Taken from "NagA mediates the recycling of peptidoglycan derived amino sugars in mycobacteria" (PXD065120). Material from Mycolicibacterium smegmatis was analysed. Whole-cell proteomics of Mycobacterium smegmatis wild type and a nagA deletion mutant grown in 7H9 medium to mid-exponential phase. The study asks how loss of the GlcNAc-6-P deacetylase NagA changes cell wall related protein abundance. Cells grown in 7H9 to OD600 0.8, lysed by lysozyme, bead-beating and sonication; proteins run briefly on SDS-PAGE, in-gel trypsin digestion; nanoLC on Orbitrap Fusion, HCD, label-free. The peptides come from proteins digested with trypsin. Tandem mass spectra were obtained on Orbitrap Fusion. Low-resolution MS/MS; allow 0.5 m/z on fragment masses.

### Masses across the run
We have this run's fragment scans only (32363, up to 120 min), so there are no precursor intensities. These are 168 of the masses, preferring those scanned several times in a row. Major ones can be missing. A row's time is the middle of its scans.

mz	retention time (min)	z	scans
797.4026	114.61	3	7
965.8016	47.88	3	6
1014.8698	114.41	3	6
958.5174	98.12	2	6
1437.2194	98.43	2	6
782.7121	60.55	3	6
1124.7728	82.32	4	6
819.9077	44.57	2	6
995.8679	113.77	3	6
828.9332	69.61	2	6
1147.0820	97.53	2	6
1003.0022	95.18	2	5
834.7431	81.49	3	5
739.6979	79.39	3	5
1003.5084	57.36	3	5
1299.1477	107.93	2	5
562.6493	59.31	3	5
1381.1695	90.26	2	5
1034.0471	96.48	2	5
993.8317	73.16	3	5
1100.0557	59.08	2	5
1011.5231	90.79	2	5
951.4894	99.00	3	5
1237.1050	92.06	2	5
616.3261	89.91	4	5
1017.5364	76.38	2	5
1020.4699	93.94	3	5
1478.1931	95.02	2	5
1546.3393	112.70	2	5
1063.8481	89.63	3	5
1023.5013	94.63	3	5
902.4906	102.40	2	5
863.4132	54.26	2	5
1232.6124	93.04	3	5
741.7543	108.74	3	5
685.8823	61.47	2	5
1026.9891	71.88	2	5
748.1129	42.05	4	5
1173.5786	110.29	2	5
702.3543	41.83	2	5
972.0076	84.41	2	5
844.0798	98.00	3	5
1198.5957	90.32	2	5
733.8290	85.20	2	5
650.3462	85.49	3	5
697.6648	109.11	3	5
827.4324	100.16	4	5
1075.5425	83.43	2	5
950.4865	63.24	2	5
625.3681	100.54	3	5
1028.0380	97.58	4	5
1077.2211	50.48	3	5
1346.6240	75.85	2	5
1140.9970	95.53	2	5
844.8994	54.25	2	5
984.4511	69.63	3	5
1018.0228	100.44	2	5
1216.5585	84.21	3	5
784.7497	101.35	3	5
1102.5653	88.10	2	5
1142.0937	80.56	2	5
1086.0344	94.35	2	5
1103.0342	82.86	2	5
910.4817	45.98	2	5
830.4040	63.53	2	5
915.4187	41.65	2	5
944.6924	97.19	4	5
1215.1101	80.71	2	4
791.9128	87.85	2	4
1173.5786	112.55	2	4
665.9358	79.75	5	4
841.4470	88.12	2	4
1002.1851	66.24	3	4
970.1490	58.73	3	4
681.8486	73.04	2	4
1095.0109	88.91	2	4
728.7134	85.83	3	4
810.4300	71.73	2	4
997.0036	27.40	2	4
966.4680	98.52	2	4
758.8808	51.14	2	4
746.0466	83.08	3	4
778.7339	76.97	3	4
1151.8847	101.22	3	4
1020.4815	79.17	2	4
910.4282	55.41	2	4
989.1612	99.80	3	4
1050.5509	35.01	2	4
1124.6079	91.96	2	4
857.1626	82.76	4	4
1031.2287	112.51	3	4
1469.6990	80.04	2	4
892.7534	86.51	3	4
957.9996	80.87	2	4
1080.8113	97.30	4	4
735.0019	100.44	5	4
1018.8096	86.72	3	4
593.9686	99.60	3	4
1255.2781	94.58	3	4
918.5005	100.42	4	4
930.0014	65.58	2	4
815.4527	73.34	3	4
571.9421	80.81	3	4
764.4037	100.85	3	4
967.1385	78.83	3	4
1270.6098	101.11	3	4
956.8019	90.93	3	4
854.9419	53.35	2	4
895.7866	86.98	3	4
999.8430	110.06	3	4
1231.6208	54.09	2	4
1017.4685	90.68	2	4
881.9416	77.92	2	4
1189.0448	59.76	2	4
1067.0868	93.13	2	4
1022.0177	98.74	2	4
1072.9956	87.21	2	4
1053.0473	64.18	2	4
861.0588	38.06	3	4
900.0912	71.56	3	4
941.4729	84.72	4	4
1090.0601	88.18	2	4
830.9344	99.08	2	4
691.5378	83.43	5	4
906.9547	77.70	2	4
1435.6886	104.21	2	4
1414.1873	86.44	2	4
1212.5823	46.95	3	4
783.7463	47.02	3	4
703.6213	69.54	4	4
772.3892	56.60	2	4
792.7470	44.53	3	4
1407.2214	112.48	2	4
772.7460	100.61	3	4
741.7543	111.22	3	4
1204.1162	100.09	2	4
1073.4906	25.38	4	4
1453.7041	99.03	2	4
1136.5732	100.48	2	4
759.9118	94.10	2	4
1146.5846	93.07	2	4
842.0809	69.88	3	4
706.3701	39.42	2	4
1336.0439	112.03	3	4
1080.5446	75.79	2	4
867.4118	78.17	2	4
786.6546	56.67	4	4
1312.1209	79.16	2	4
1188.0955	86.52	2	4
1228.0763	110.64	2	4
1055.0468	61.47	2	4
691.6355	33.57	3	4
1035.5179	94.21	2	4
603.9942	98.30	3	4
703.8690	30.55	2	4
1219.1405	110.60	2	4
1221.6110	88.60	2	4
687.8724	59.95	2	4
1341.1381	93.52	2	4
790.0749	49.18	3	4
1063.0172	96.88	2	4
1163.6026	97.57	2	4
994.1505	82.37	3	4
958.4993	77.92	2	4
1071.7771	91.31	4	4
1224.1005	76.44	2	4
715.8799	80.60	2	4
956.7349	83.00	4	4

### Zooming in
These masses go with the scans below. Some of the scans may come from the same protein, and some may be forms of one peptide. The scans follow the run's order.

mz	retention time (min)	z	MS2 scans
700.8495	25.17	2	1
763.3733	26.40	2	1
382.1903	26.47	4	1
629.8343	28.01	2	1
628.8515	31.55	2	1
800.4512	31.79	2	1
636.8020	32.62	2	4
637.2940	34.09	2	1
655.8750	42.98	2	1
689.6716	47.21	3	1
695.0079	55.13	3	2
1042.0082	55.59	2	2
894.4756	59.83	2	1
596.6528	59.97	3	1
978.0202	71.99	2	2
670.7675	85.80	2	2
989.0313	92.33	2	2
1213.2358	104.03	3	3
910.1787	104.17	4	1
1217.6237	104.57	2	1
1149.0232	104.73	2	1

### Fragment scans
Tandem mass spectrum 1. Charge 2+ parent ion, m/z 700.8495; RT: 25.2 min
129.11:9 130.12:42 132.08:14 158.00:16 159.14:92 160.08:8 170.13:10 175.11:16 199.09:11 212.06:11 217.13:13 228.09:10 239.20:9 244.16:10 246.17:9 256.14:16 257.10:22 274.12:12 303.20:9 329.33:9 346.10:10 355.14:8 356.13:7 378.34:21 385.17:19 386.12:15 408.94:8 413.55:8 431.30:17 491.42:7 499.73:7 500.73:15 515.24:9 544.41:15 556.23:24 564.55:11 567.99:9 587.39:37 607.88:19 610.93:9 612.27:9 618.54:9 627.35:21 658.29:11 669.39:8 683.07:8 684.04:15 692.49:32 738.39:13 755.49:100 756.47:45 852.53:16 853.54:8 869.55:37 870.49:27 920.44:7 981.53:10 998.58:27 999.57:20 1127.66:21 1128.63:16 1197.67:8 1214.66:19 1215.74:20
Fragment assignments:
* 303.20 = y2
* 431.30 = y3
* 544.41 = y4
* 755.49 = y6
* 378.34 = y6++
* 869.55 = y7
* 998.58 = y8
* 499.73 = y8++
* 1127.66 = y9
* 564.55 = y9++
* 1214.66 = y10
* 607.88 = y10++
* 274.12 = b2
* 129.11 = y1-H2O
* 130.12 = y1-NH3
* 852.53 = y7-NH3
* 981.53 = y8-NH3
* 1197.67 = y10-NH3
* 256.14 = b2-H2O
* 385.17 = b3-H2O
* 246.17 = a2
* 756.47 = y6 M+1
* 853.54 = y7-NH3 M+1
* 870.49 = y7 M+1
* 999.57 = y8 M+1
* 1128.63 = y9 M+1
Shortlist:
1. WSEENPNLQRK (0.99)

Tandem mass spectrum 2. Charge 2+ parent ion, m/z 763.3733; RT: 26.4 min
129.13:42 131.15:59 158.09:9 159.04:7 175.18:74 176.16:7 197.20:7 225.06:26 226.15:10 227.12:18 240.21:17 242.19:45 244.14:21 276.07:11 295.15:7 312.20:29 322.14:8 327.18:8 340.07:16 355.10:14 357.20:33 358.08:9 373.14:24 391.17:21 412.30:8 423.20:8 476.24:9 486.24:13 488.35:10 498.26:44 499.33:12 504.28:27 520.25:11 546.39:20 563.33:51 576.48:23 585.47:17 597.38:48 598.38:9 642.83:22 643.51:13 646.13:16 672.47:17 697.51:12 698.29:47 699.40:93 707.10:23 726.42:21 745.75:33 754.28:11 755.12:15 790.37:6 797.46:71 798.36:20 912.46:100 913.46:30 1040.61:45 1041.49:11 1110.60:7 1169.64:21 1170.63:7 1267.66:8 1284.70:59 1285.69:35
Fragment assignments:
* 175.18 = y1
* 312.20 = y2
* 498.26 = y3
* 597.38 = y4
* 726.42 = y5
* 797.46 = y6
* 912.46 = y7
* 1040.61 = y8
* 1169.64 = y9
* 585.47 = y9++
* 1284.70 = y10
* 642.83 = y10++
* 707.10 = y11++
* 242.19 = b2
* 357.20 = b3
* 486.24 = b4
* 158.09 = y1-NH3
* 295.15 = y2-NH3
* 576.48 = y9-H2O++
* 1267.66 = y10-NH3
* 225.06 = b2-NH3
* 340.07 = b3-NH3
* 754.28 = prec-H2O++
* 358.08 = b3 M+1
* 499.33 = y3 M+1
* 598.38 = y4 M+1
* 798.36 = y6 M+1
* 913.46 = y7 M+1
* 1041.49 = y8 M+1
* 1170.63 = y9 M+1
* 1285.69 = y10 M+1
Shortlist:
1. LQDEKDAEVWHR (0.99)

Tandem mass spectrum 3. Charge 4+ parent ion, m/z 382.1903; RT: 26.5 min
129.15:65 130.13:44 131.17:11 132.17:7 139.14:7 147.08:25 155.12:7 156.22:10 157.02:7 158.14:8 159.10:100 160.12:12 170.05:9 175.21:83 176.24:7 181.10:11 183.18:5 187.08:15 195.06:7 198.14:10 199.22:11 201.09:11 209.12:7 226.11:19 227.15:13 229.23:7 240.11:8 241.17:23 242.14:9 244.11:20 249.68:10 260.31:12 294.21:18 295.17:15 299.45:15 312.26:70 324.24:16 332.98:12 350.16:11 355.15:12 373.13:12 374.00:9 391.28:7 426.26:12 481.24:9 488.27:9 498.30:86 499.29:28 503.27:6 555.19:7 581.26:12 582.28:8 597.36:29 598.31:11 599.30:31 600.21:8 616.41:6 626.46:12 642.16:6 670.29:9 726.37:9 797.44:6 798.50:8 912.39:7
Same neutral mass as scan 2, in a different charge state and at about the same time. Shared peaks include scan 2's y1, y2, y3, y4, y5, y6 and y7.
Fragment assignments:
* 175.21 = y1
* 312.26 = y2
* 498.30 = y3
* 249.68 = y3++
* 597.36 = y4
* 726.37 = y5
* 797.44 = y6
* 912.39 = y7
* 158.14 = y1-NH3
* 294.21 = y2-H2O
* 481.24 = y3-NH3
* 159.10 = Imm-W
* 499.29 = y3 M+1
* 598.31 = y4 M+1
Shortlist:
1. LQDEKDAEVWHR (0.99)

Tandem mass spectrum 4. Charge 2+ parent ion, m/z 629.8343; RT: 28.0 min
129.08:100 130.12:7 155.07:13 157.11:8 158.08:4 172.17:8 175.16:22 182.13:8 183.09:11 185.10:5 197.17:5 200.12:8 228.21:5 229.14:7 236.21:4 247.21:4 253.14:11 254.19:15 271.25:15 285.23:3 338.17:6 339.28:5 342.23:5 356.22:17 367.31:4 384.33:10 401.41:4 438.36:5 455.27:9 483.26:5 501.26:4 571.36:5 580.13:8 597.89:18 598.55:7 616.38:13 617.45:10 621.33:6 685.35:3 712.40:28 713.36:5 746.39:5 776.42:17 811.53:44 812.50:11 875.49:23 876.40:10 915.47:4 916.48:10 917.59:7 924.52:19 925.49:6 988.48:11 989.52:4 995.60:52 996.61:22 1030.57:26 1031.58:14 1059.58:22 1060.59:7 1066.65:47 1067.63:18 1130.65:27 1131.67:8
Fragment assignments:
* 175.16 = y1
* 338.17 = y2
* 501.26 = y3
* 776.42 = y5
* 875.49 = y6
* 438.36 = y6++
* 988.48 = y7
* 1059.58 = y8
* 1130.65 = y9
* 200.12 = b2
* 271.25 = b3
* 384.33 = b4
* 157.11 = y1-H2O
* 182.13 = b2-H2O
* 183.09 = b2-NH3
* 253.14 = b3-H2O
* 254.19 = b3-NH3
* 367.31 = b4-NH3
* 1066.65 = b9-H2O
* 172.17 = a2
* 876.40 = y6 M+1
* 989.52 = y7 M+1
* 1060.59 = y8 M+1
* 1131.67 = y9 M+1
Shortlist:
1. KAAIVM[Oxidation]QYYR (0.99)

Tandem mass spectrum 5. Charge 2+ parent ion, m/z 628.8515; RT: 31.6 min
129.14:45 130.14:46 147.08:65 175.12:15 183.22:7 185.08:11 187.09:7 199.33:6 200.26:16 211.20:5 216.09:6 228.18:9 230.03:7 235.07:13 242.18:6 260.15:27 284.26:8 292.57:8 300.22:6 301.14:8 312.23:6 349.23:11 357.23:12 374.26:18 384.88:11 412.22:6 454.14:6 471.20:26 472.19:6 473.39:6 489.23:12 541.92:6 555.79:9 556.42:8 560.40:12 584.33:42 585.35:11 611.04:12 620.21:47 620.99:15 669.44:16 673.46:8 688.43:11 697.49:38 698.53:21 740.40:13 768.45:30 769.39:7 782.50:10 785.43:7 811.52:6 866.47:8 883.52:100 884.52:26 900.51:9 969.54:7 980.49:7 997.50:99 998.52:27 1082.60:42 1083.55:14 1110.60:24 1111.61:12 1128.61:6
Fragment assignments:
* 147.08 = y1
* 260.15 = y2
* 374.26 = y3
* 489.23 = y4
* 560.40 = y5
* 673.46 = y6
* 228.18 = b2
* 471.20 = b4
* 584.33 = b5
* 697.49 = b6
* 349.23 = b6++
* 768.45 = b7
* 883.52 = b8
* 997.50 = b9
* 1110.60 = b10
* 555.79 = b10++
* 130.14 = y1-NH3
* 242.18 = y2-H2O
* 357.23 = y3-NH3
* 541.92 = y10-H2O++
* 211.20 = b2-NH3
* 454.14 = b4-NH3
* 866.47 = b8-NH3
* 980.49 = b9-NH3
* 129.14 = a1
* 200.26 = a2
* 556.42 = a5
* 669.44 = a6
* 969.54 = a9
* 384.88 = b7++ or y7-H2O++
* 1082.60 = a10 or y10-H2O
* 620.21 = prec-H2O++
* 585.35 = b5 M+1
* 698.53 = b6 M+1
* 884.52 = b8 M+1
* 998.52 = b9 M+1
* 1111.61 = b10 M+1
Shortlist:
1. RANEILADNLK (0.99)

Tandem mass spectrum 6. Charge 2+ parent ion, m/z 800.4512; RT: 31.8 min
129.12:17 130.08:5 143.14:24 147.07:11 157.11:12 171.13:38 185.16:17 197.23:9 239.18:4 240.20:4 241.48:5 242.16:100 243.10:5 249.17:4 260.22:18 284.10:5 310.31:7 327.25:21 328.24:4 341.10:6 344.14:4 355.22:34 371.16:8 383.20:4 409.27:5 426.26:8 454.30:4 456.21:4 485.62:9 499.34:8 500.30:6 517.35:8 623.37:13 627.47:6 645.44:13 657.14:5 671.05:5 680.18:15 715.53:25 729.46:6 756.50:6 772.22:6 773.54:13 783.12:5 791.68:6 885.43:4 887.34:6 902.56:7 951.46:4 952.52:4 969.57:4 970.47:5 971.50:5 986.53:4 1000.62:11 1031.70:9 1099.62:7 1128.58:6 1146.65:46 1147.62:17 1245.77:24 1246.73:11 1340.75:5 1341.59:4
Fragment assignments:
* 147.07 = y1
* 260.22 = y2
* 517.35 = y4
* 645.44 = y5
* 773.54 = y6
* 902.56 = y7
* 1031.70 = y8
* 1146.65 = y9
* 1245.77 = y10
* 623.37 = y10++
* 680.18 = y11++
* 715.53 = y12++
* 772.22 = y13++
* 171.13 = b2
* 242.16 = b3
* 355.22 = b4
* 454.30 = b5
* 129.12 = y1-H2O
* 371.16 = y3-H2O
* 499.34 = y4-H2O
* 627.47 = y5-H2O
* 756.50 = y6-NH3
* 1128.58 = y9-H2O
* 143.14 = a2
* 327.25 = a4
* 426.26 = a5
* 791.68 = prec-H2O++
* 1147.62 = y9 M+1
* 1246.73 = y10 M+1
Shortlist:
1. GLALVDEEKKQELK (0.99)

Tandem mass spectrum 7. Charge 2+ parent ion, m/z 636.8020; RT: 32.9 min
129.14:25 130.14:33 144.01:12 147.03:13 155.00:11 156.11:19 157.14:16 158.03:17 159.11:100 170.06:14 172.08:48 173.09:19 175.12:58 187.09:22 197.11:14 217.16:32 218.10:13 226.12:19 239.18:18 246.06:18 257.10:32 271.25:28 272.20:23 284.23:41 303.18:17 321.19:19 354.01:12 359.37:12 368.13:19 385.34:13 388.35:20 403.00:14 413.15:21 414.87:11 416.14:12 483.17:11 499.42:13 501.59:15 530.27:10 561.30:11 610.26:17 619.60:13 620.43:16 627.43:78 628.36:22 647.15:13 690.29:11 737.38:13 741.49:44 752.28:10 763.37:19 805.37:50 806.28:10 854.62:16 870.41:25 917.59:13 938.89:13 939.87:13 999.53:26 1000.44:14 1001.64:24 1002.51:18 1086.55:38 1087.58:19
Compared with scan 1, the neutral mass is about 128.10 Da lighter. Shifted by that mass: that scan's y2 to 175.12 (y1 here), y3 to 303.18 (y2 here), y6 to 627.43 (y5 here), y7 to 741.49 (y6 here), y8 to 870.41 (y7 here).
Fragment assignments:
* 175.12 = y1
* 303.18 = y2
* 530.27 = y4
* 627.43 = y5
* 741.49 = y6
* 870.41 = y7
* 999.53 = y8
* 1086.55 = y9
* 246.06 = a2
* 628.36 = y5 M+1
* 1000.44 = y8 M+1
* 1087.58 = y9 M+1
Shortlist:
1. WSEENPNLQR (0.99)

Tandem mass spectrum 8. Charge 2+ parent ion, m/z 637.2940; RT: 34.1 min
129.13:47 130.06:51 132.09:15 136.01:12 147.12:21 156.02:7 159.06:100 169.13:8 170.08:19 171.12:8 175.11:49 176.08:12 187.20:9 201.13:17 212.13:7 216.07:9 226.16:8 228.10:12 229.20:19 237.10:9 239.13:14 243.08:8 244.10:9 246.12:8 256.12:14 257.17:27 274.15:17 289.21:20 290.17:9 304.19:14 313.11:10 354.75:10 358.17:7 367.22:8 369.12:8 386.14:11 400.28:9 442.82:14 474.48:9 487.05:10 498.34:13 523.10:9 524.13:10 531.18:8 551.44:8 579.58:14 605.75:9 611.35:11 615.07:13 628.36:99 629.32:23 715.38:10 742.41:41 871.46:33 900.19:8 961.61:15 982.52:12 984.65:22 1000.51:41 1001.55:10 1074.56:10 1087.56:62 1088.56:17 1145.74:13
Relative to scan 1, this peptide measures about 127.11 Da lighter. The peaks in common include scan 1's b2. Moved by the same mass: scan 1's y3 to 304.19 (y2 here), y7 to 742.41 (y6 here), y8 to 871.46 (y7 here), y9 to 1000.51 (y8 here), y10 to 1087.56 (y9 here).
Fragment assignments:
* 175.11 = y1
* 304.19 = y2
* 531.18 = y4
* 742.41 = y6
* 871.46 = y7
* 1000.51 = y8
* 1087.56 = y9
* 274.15 = b2
* 400.28 = y3-NH3
* 611.35 = y5-NH3
* 982.52 = y8-H2O
* 256.12 = b2-H2O
* 246.12 = a2
* 1001.55 = y8 M+1
* 1088.56 = y9 M+1
Shortlist:
1. WSEENPNLQ[Deamidated]R (0.98)

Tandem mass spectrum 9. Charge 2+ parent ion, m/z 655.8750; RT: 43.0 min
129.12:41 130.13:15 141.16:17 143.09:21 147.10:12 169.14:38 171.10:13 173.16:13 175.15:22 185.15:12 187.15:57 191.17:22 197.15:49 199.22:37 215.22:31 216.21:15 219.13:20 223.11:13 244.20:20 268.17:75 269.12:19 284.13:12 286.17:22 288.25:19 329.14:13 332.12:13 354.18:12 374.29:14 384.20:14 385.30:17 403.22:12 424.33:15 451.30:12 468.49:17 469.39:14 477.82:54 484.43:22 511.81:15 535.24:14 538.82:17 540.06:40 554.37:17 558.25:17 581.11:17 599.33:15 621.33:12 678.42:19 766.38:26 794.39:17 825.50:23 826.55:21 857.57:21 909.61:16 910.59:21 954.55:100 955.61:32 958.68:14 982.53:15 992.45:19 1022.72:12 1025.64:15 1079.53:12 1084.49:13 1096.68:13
Fragment assignments:
* 147.10 = y1
* 374.29 = y4
* 558.25 = y6
* 857.57 = y10
* 954.55 = y11
* 477.82 = y11++
* 1025.64 = y12
* 1096.68 = y13
* 599.33 = y14++
* 215.22 = b2
* 286.17 = b3
* 129.12 = y1-H2O
* 197.15 = b2-H2O
* 268.17 = b3-H2O
* 187.15 = a2
* 955.61 = y11 M+1
Shortlist:
1. LTAAPGNGAALGGLK (0.99)

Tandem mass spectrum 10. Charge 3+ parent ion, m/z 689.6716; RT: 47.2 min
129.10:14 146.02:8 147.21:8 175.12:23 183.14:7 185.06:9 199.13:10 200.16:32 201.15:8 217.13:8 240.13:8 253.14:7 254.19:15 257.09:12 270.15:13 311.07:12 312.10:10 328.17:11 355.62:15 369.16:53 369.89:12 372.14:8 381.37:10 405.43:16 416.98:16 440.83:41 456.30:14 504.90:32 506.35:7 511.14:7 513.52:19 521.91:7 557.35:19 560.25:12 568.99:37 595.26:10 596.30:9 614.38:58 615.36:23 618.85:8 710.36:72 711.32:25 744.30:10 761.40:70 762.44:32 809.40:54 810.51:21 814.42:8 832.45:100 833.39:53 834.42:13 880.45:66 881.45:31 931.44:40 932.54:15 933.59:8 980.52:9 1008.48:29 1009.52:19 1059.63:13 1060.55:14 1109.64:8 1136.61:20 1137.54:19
Fragment assignments:
* 175.12 = y1
* 456.30 = y4
* 557.35 = y5
* 614.38 = y6
* 761.40 = y7
* 381.37 = y7++
* 832.45 = y8
* 416.98 = y8++
* 931.44 = y9
* 1059.63 = y10
* 254.19 = b2
* 595.26 = b5
* 710.36 = b6
* 355.62 = b6++
* 809.40 = b7
* 405.43 = b7++
* 880.45 = b8
* 440.83 = b8++
* 1008.48 = b9
* 504.90 = b9++
* 1136.61 = b10
* 568.99 = b10++
* 744.30 = y7-NH3
* 814.42 = y8-H2O
* 129.10 = a1
* 185.06 = b3++ or y3++
* 369.16 = y3 or b3
* 560.25 = b10-NH3++ or b10-H2O++
* 615.36 = y6 M+1
* 711.32 = b6 M+1
* 762.44 = y7 M+1
* 810.51 = b7 M+1
* 833.39 = y8 M+1
* 881.45 = b8 M+1
* 932.54 = y9 M+1
* 1009.52 = b9 M+1
Shortlist:
1. RPDPEDVAQQVAFGTSGHR (0.99)

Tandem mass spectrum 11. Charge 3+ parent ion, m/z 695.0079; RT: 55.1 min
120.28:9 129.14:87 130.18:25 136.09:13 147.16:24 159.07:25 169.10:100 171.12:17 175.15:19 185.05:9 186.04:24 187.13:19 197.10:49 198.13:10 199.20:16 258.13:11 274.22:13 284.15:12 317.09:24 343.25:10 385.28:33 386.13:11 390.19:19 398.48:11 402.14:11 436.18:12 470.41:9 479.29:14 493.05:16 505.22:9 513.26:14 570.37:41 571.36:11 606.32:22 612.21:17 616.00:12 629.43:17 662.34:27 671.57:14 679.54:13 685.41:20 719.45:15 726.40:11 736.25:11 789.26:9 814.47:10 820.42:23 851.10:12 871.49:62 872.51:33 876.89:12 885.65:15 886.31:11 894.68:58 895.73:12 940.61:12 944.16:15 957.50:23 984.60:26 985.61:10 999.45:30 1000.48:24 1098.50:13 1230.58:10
Fragment assignments:
* 147.16 = y1
* 390.19 = y3
* 505.22 = y4
* 606.32 = y5
* 719.45 = y6
* 820.42 = y7
* 957.50 = y8
* 1230.58 = y10
* 616.00 = y10++
* 736.25 = y12++
* 851.10 = y14++
* 894.68 = y15++
* 944.16 = y16++
* 662.34 = y17+++
* 197.10 = b2
* 612.21 = b6
* 129.14 = y1-H2O
* 258.13 = y2-H2O
* 169.10 = a2
* 479.29 = b5-H2O or y8++
* 159.07 = Imm-W
Shortlist:
1. VPVSNDIQSWHTLTDNEK (0.99)

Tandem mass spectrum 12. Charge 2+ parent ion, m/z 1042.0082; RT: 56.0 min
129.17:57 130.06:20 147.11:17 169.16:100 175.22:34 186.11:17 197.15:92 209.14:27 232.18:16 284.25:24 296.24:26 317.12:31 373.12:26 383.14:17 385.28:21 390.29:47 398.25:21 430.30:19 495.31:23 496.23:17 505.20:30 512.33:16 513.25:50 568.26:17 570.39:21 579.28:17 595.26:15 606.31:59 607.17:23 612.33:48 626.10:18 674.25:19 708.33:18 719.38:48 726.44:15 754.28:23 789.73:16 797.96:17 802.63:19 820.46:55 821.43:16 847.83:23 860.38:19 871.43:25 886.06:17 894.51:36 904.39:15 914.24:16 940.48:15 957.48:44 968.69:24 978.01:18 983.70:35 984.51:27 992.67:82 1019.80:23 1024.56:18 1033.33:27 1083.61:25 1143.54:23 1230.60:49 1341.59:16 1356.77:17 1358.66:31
Same neutral mass as scan 11, in a different charge state. Recurring here: scan 11's y3, y4, y5, y6, y7, y8, y10 and y15++.
Fragment assignments:
* 147.11 = y1
* 390.29 = y3
* 505.20 = y4
* 606.31 = y5
* 719.38 = y6
* 820.46 = y7
* 957.48 = y8
* 1143.54 = y9
* 1230.60 = y10
* 1358.66 = y11
* 894.51 = y15++
* 992.67 = y17++
* 197.15 = b2
* 296.24 = b3
* 383.14 = b4
* 612.33 = b6
* 940.48 = b9
* 129.17 = y1-H2O
* 373.12 = y3-NH3
* 1341.59 = y11-NH3
* 595.26 = b6-NH3
* 708.33 = b7-NH3
* 169.16 = a2
* 607.17 = y5 M+1
* 821.43 = y7 M+1
Shortlist:
1. VPVSNDIQSWHTLTDNEK (0.99)

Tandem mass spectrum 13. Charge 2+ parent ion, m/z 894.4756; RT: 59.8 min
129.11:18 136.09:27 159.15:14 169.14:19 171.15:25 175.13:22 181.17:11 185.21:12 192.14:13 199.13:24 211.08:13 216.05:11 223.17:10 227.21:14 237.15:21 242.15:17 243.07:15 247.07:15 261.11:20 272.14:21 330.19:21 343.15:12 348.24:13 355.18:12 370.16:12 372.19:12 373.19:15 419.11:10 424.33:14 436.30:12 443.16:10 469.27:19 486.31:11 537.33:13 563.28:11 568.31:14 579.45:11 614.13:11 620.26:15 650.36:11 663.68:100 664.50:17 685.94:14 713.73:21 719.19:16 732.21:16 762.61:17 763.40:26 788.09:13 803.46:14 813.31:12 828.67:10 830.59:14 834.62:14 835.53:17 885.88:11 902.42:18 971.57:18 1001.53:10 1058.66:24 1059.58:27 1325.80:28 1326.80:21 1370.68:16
Fragment assignments:
* 175.13 = y1
* 436.30 = y3
* 537.33 = y4
* 650.36 = y5
* 763.40 = y6
* 834.62 = y7
* 971.57 = y8
* 486.31 = y8++
* 1058.66 = y9
* 579.45 = y10++
* 1325.80 = y12
* 663.68 = y12++
* 762.61 = y14++
* 272.14 = y2-NH3
* 247.07 = b2-H2O
* 237.15 = a2
* 1326.80 = y12 M+1
Shortlist:
1. YTPTPAVSHAILTFNR (0.99)

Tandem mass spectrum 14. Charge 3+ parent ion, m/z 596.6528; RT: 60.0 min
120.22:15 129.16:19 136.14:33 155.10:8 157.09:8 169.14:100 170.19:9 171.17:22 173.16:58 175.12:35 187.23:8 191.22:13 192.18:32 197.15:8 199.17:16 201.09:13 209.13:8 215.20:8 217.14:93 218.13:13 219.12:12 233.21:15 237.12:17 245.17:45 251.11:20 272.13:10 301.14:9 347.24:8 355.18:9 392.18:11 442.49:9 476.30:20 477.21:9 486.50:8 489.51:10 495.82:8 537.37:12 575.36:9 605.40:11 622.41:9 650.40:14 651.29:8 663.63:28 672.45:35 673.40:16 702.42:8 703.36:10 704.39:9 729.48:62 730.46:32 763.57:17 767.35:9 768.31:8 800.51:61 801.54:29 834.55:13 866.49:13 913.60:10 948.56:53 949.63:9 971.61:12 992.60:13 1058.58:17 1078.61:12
Same neutral mass as scan 13, in a different charge state and at about the same time. Recurring here: that scan's y4, y5, y6, y7, y8, y8++, y9 and y12++.
Fragment assignments:
* 175.12 = y1
* 537.37 = y4
* 650.40 = y5
* 763.57 = y6
* 834.55 = y7
* 971.61 = y8
* 486.50 = y8++
* 1058.58 = y9
* 663.63 = y12++
* 157.09 = y1-H2O
* 272.13 = y2-NH3
* 237.12 = a2
* 702.42 = a7
* 120.22 = Imm-F
* 136.14 = Imm-Y
* 651.29 = y5 M+1
Shortlist:
1. YTPTPAVSHAILTFNR (0.99)

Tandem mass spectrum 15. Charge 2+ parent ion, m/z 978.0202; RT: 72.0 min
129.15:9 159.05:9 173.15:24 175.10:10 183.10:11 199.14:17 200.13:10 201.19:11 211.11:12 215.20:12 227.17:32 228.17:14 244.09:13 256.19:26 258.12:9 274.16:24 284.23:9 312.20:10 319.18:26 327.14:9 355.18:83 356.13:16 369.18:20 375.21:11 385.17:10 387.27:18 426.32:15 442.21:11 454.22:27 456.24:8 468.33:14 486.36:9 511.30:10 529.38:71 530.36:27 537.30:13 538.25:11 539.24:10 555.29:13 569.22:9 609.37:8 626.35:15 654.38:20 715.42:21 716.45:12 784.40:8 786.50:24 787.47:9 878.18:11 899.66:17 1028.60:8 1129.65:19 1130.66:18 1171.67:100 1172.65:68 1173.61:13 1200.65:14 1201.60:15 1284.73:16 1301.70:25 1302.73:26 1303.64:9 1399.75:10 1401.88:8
Fragment assignments:
* 319.18 = y3
* 529.38 = y5
* 715.42 = y7
* 786.50 = y8
* 899.66 = y9
* 1028.60 = y10
* 1129.65 = y11
* 1200.65 = y12
* 1301.70 = y13
* 878.18 = y17++
* 201.19 = b2
* 555.29 = b5
* 654.38 = b6
* 129.15 = y1-H2O
* 1284.73 = y13-NH3
* 183.10 = b2-H2O
* 537.30 = b5-H2O
* 173.15 = a2
* 626.35 = a6
* 530.36 = y5 M+1
* 716.45 = y7 M+1
* 787.47 = y8 M+1
Shortlist:
1. LSPEQVTATELAGEPITAK (0.99)

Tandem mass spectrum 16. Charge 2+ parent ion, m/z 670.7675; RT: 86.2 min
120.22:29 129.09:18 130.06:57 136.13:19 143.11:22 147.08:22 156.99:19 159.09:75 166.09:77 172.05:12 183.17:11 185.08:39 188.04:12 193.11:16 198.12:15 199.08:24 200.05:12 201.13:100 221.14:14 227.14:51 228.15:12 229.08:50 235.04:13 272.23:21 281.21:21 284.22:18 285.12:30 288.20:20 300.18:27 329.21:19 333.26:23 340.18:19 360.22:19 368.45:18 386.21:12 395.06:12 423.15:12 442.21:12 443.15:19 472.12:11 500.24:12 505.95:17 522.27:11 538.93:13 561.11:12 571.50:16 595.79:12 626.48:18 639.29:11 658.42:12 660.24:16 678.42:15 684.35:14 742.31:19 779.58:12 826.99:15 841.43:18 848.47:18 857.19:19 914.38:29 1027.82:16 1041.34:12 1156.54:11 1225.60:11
Fragment assignments:
* 166.09 = y1
* 281.21 = y2
* 285.12 = b3
* 386.21 = b4
* 742.31 = b7-NH3
* 143.11 = a2
* 120.22 = Imm-F
* 159.09 = Imm-W
Shortlist:
1. AVNTEDEDWDF (0.90)

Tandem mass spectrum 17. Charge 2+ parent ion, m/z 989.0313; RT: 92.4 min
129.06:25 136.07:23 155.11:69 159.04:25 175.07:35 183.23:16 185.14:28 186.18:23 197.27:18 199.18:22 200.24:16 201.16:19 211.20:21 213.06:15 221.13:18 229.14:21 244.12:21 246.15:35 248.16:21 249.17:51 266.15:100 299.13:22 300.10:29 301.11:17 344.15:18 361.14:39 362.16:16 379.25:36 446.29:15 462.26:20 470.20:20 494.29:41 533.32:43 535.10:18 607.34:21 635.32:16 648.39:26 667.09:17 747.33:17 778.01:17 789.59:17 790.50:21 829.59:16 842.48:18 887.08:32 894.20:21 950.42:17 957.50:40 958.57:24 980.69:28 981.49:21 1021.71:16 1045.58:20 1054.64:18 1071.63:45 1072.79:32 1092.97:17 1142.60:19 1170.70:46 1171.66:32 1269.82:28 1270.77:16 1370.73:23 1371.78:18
Fragment assignments:
* 175.07 = y1
* 361.14 = y2
* 462.26 = y3
* 533.32 = y4
* 648.39 = y5
* 747.33 = y6
* 957.50 = y8
* 1071.63 = y9
* 1170.70 = y10
* 1269.82 = y11
* 635.32 = y11++
* 1370.73 = y12
* 266.15 = b2
* 379.25 = b3
* 494.29 = b4
* 607.34 = b5
* 344.15 = y2-NH3
* 842.48 = y7-H2O
* 248.16 = b2-H2O
* 249.17 = b2-NH3
* 790.50 = b7-NH3
* 159.04 = Imm-W
* 958.57 = y8 M+1
* 1072.79 = y9 M+1
* 1171.66 = y10 M+1
* 1270.77 = y11 M+1
* 1371.78 = y12 M+1
Shortlist:
1. HQIDLTVVNPLVDATWR (0.95)

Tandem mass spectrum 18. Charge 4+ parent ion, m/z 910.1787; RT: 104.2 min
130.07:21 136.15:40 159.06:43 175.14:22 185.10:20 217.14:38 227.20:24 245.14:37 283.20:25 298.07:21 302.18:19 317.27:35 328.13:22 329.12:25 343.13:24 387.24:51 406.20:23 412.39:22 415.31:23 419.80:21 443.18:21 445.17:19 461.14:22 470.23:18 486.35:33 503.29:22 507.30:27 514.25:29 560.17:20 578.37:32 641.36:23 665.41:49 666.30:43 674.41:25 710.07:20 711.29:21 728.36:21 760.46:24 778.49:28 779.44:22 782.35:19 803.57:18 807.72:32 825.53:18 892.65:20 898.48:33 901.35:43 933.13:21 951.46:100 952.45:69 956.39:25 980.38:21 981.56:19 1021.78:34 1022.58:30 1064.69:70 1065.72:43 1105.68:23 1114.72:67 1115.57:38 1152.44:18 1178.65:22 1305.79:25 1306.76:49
Fragment assignments:
* 317.27 = y3
* 159.06 = y3++
* 711.29 = y20+++
* 1114.72 = y21++
* 933.13 = y27+++
* 245.14 = b2
* 461.14 = b4
* 560.17 = b5
* 674.41 = b6
* 1152.44 = b22++
* 130.07 = y1-NH3
* 1105.68 = y21-H2O++
* 227.20 = b2-H2O
* 328.13 = b3-H2O
* 443.18 = b4-H2O
* 217.14 = a2
* 136.15 = Imm-Y
Shortlist:
1. DETDVNPAILSALAPNADENHDFFSGSGSSYVIGK (0.90)

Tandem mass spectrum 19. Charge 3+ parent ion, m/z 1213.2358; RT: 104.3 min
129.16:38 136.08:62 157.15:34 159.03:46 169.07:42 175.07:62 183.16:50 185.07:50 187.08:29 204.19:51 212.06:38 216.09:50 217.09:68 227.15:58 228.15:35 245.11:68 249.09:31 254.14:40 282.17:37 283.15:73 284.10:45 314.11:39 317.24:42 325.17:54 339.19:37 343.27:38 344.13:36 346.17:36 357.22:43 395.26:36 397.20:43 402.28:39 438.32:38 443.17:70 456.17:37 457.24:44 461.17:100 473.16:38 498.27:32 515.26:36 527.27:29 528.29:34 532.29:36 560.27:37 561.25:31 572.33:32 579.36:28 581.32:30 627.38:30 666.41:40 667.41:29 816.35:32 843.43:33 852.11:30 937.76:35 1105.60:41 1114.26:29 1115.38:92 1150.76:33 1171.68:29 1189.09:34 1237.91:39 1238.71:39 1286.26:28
Same neutral mass as scan 18, at another charge and at about the same time. Shared peaks include that scan's b2, b4, b5, y3 and y21++.
Fragment assignments:
* 204.19 = y2
* 317.24 = y3
* 579.36 = y5
* 666.41 = y6
* 1114.26 = y21++
* 245.11 = b2
* 346.17 = b3
* 461.17 = b4
* 560.27 = b5
* 129.16 = y1-H2O
* 187.08 = y2-NH3
* 1171.68 = y12-NH3
* 443.17 = b4-H2O
* 217.09 = a2
* 136.08 = Imm-Y
Shortlist:
1. DETDVNPAILSALAPNADENHDFFSGSGSSYVIGK (0.90)

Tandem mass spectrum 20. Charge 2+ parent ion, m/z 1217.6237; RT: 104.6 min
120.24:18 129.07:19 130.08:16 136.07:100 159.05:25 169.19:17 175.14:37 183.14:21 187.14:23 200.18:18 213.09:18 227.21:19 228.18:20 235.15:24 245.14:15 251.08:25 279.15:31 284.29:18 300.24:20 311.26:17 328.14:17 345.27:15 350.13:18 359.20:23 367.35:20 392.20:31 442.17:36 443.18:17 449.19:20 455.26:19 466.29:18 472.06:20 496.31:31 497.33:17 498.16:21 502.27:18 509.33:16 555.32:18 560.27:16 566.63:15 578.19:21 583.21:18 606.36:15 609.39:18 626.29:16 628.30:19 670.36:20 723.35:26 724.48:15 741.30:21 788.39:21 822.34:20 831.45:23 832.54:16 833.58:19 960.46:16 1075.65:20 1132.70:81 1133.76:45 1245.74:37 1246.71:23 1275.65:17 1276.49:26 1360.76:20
Fragment assignments:
* 175.14 = y1
* 359.20 = y3
* 496.31 = y4
* 609.39 = y5
* 1132.70 = y10
* 1245.74 = y11
* 1360.76 = y12
* 279.15 = b2
* 442.17 = b3
* 555.32 = b4
* 670.36 = b5
* 741.30 = b6
* 251.08 = a2
* 723.35 = b6-H2O or y6
* 1133.76 = y10 M+1
* 1246.71 = y11 M+1
Shortlist:
1. YDYLDAYVADLPNVVNLHAIR (0.99)

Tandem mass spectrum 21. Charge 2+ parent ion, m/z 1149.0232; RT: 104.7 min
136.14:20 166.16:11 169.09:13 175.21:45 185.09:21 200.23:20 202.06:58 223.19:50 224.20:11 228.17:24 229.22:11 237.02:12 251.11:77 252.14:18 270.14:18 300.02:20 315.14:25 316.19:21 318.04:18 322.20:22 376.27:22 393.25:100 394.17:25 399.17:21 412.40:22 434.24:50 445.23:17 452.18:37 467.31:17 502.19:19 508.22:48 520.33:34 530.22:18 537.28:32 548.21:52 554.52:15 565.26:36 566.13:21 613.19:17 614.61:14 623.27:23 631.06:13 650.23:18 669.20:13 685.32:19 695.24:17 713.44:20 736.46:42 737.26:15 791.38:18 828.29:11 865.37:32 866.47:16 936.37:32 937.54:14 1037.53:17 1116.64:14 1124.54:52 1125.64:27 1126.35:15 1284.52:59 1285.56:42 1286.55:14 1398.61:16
Fragment assignments:
* 175.21 = y1
* 322.20 = y2
* 393.25 = y3
* 508.22 = y4
* 623.27 = y5
* 736.46 = y6
* 865.37 = y7
* 936.37 = y8
* 1037.53 = y9
* 1124.54 = y10
* 1284.52 = y11
* 251.11 = b2
* 452.18 = b4
* 565.26 = b5
* 376.27 = y3-NH3
* 434.24 = b4-H2O
* 548.21 = b5-NH3
* 695.24 = b6-NH3
* 223.19 = a2
* 537.28 = a5
* 136.14 = Imm-Y
* 394.17 = y3 M+1
* 866.47 = y7 M+1
* 937.54 = y8 M+1
* 1125.64 = y10 M+1
* 1285.56 = y11 M+1
Shortlist:
1. SYSNIFSTLC[Carbamidomethyl]STAEIDDAFR (0.99)

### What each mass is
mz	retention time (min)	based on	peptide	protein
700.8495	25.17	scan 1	WSEENPNLQRK	nrdF2
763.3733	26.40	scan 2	LQDEKDAEVWHR	nrdF2
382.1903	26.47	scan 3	LQDEKDAEVWHR	nrdF2
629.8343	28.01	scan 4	KAAIVM[Oxidation]QYYR	nrdF2
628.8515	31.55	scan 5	RANEILADNLK	pgm
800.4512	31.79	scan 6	GLALVDEEKKQELK	nrdF2
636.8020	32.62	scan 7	WSEENPNLQR	nrdF2
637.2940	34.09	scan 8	WSEENPNLQ[Deamidated]R	nrdF2
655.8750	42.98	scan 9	LTAAPGNGAALGGLK	pgm
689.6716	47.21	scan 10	RPDPEDVAQQVAFGTSGHR	pgm
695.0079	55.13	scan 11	VPVSNDIQSWHTLTDNEK	nrdF2
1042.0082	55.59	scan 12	VPVSNDIQSWHTLTDNEK	nrdF2
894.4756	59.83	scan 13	YTPTPAVSHAILTFNR	pgm
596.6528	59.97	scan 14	YTPTPAVSHAILTFNR	pgm
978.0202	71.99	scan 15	LSPEQVTATELAGEPITAK	pgm
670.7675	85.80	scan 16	AVNTEDEDWDF	nrdF2
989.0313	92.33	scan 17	HQIDLTVVNPLVDATWR	pgm
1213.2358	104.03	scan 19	DETDVNPAILSALAPNADENHDFFSGSGSSYVIGK	nrdF2
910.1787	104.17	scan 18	DETDVNPAILSALAPNADENHDFFSGSGSSYVIGK	nrdF2
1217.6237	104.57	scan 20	YDYLDAYVADLPNVVNLHAIR	pgm
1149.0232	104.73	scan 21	SYSNIFSTLC[Carbamidomethyl]STAEIDDAFR	nrdF2

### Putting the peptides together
- Scans 1, 2, 3, 4, 6, 7, 8, 11, 12, 16, 18, 19 and 21: 9 peptides of Ribonucleoside-diphosphate reductase subunit beta (nrdF2, I7FIW0). These scans cover residues 19-30, 41-58, 109-148, 211-224 and 279-324 of its 324 residues.
- Scans 5, 9, 10, 13, 14, 15, 17 and 20: 7 peptides of Phosphoglucomutase, alpha-D-glucose phosphate-specific (pgm, A0QUA6). These scans cover residues 30-48, 117-132, 177-187, 204-224, 250-266 and 463-496 of its 544 residues.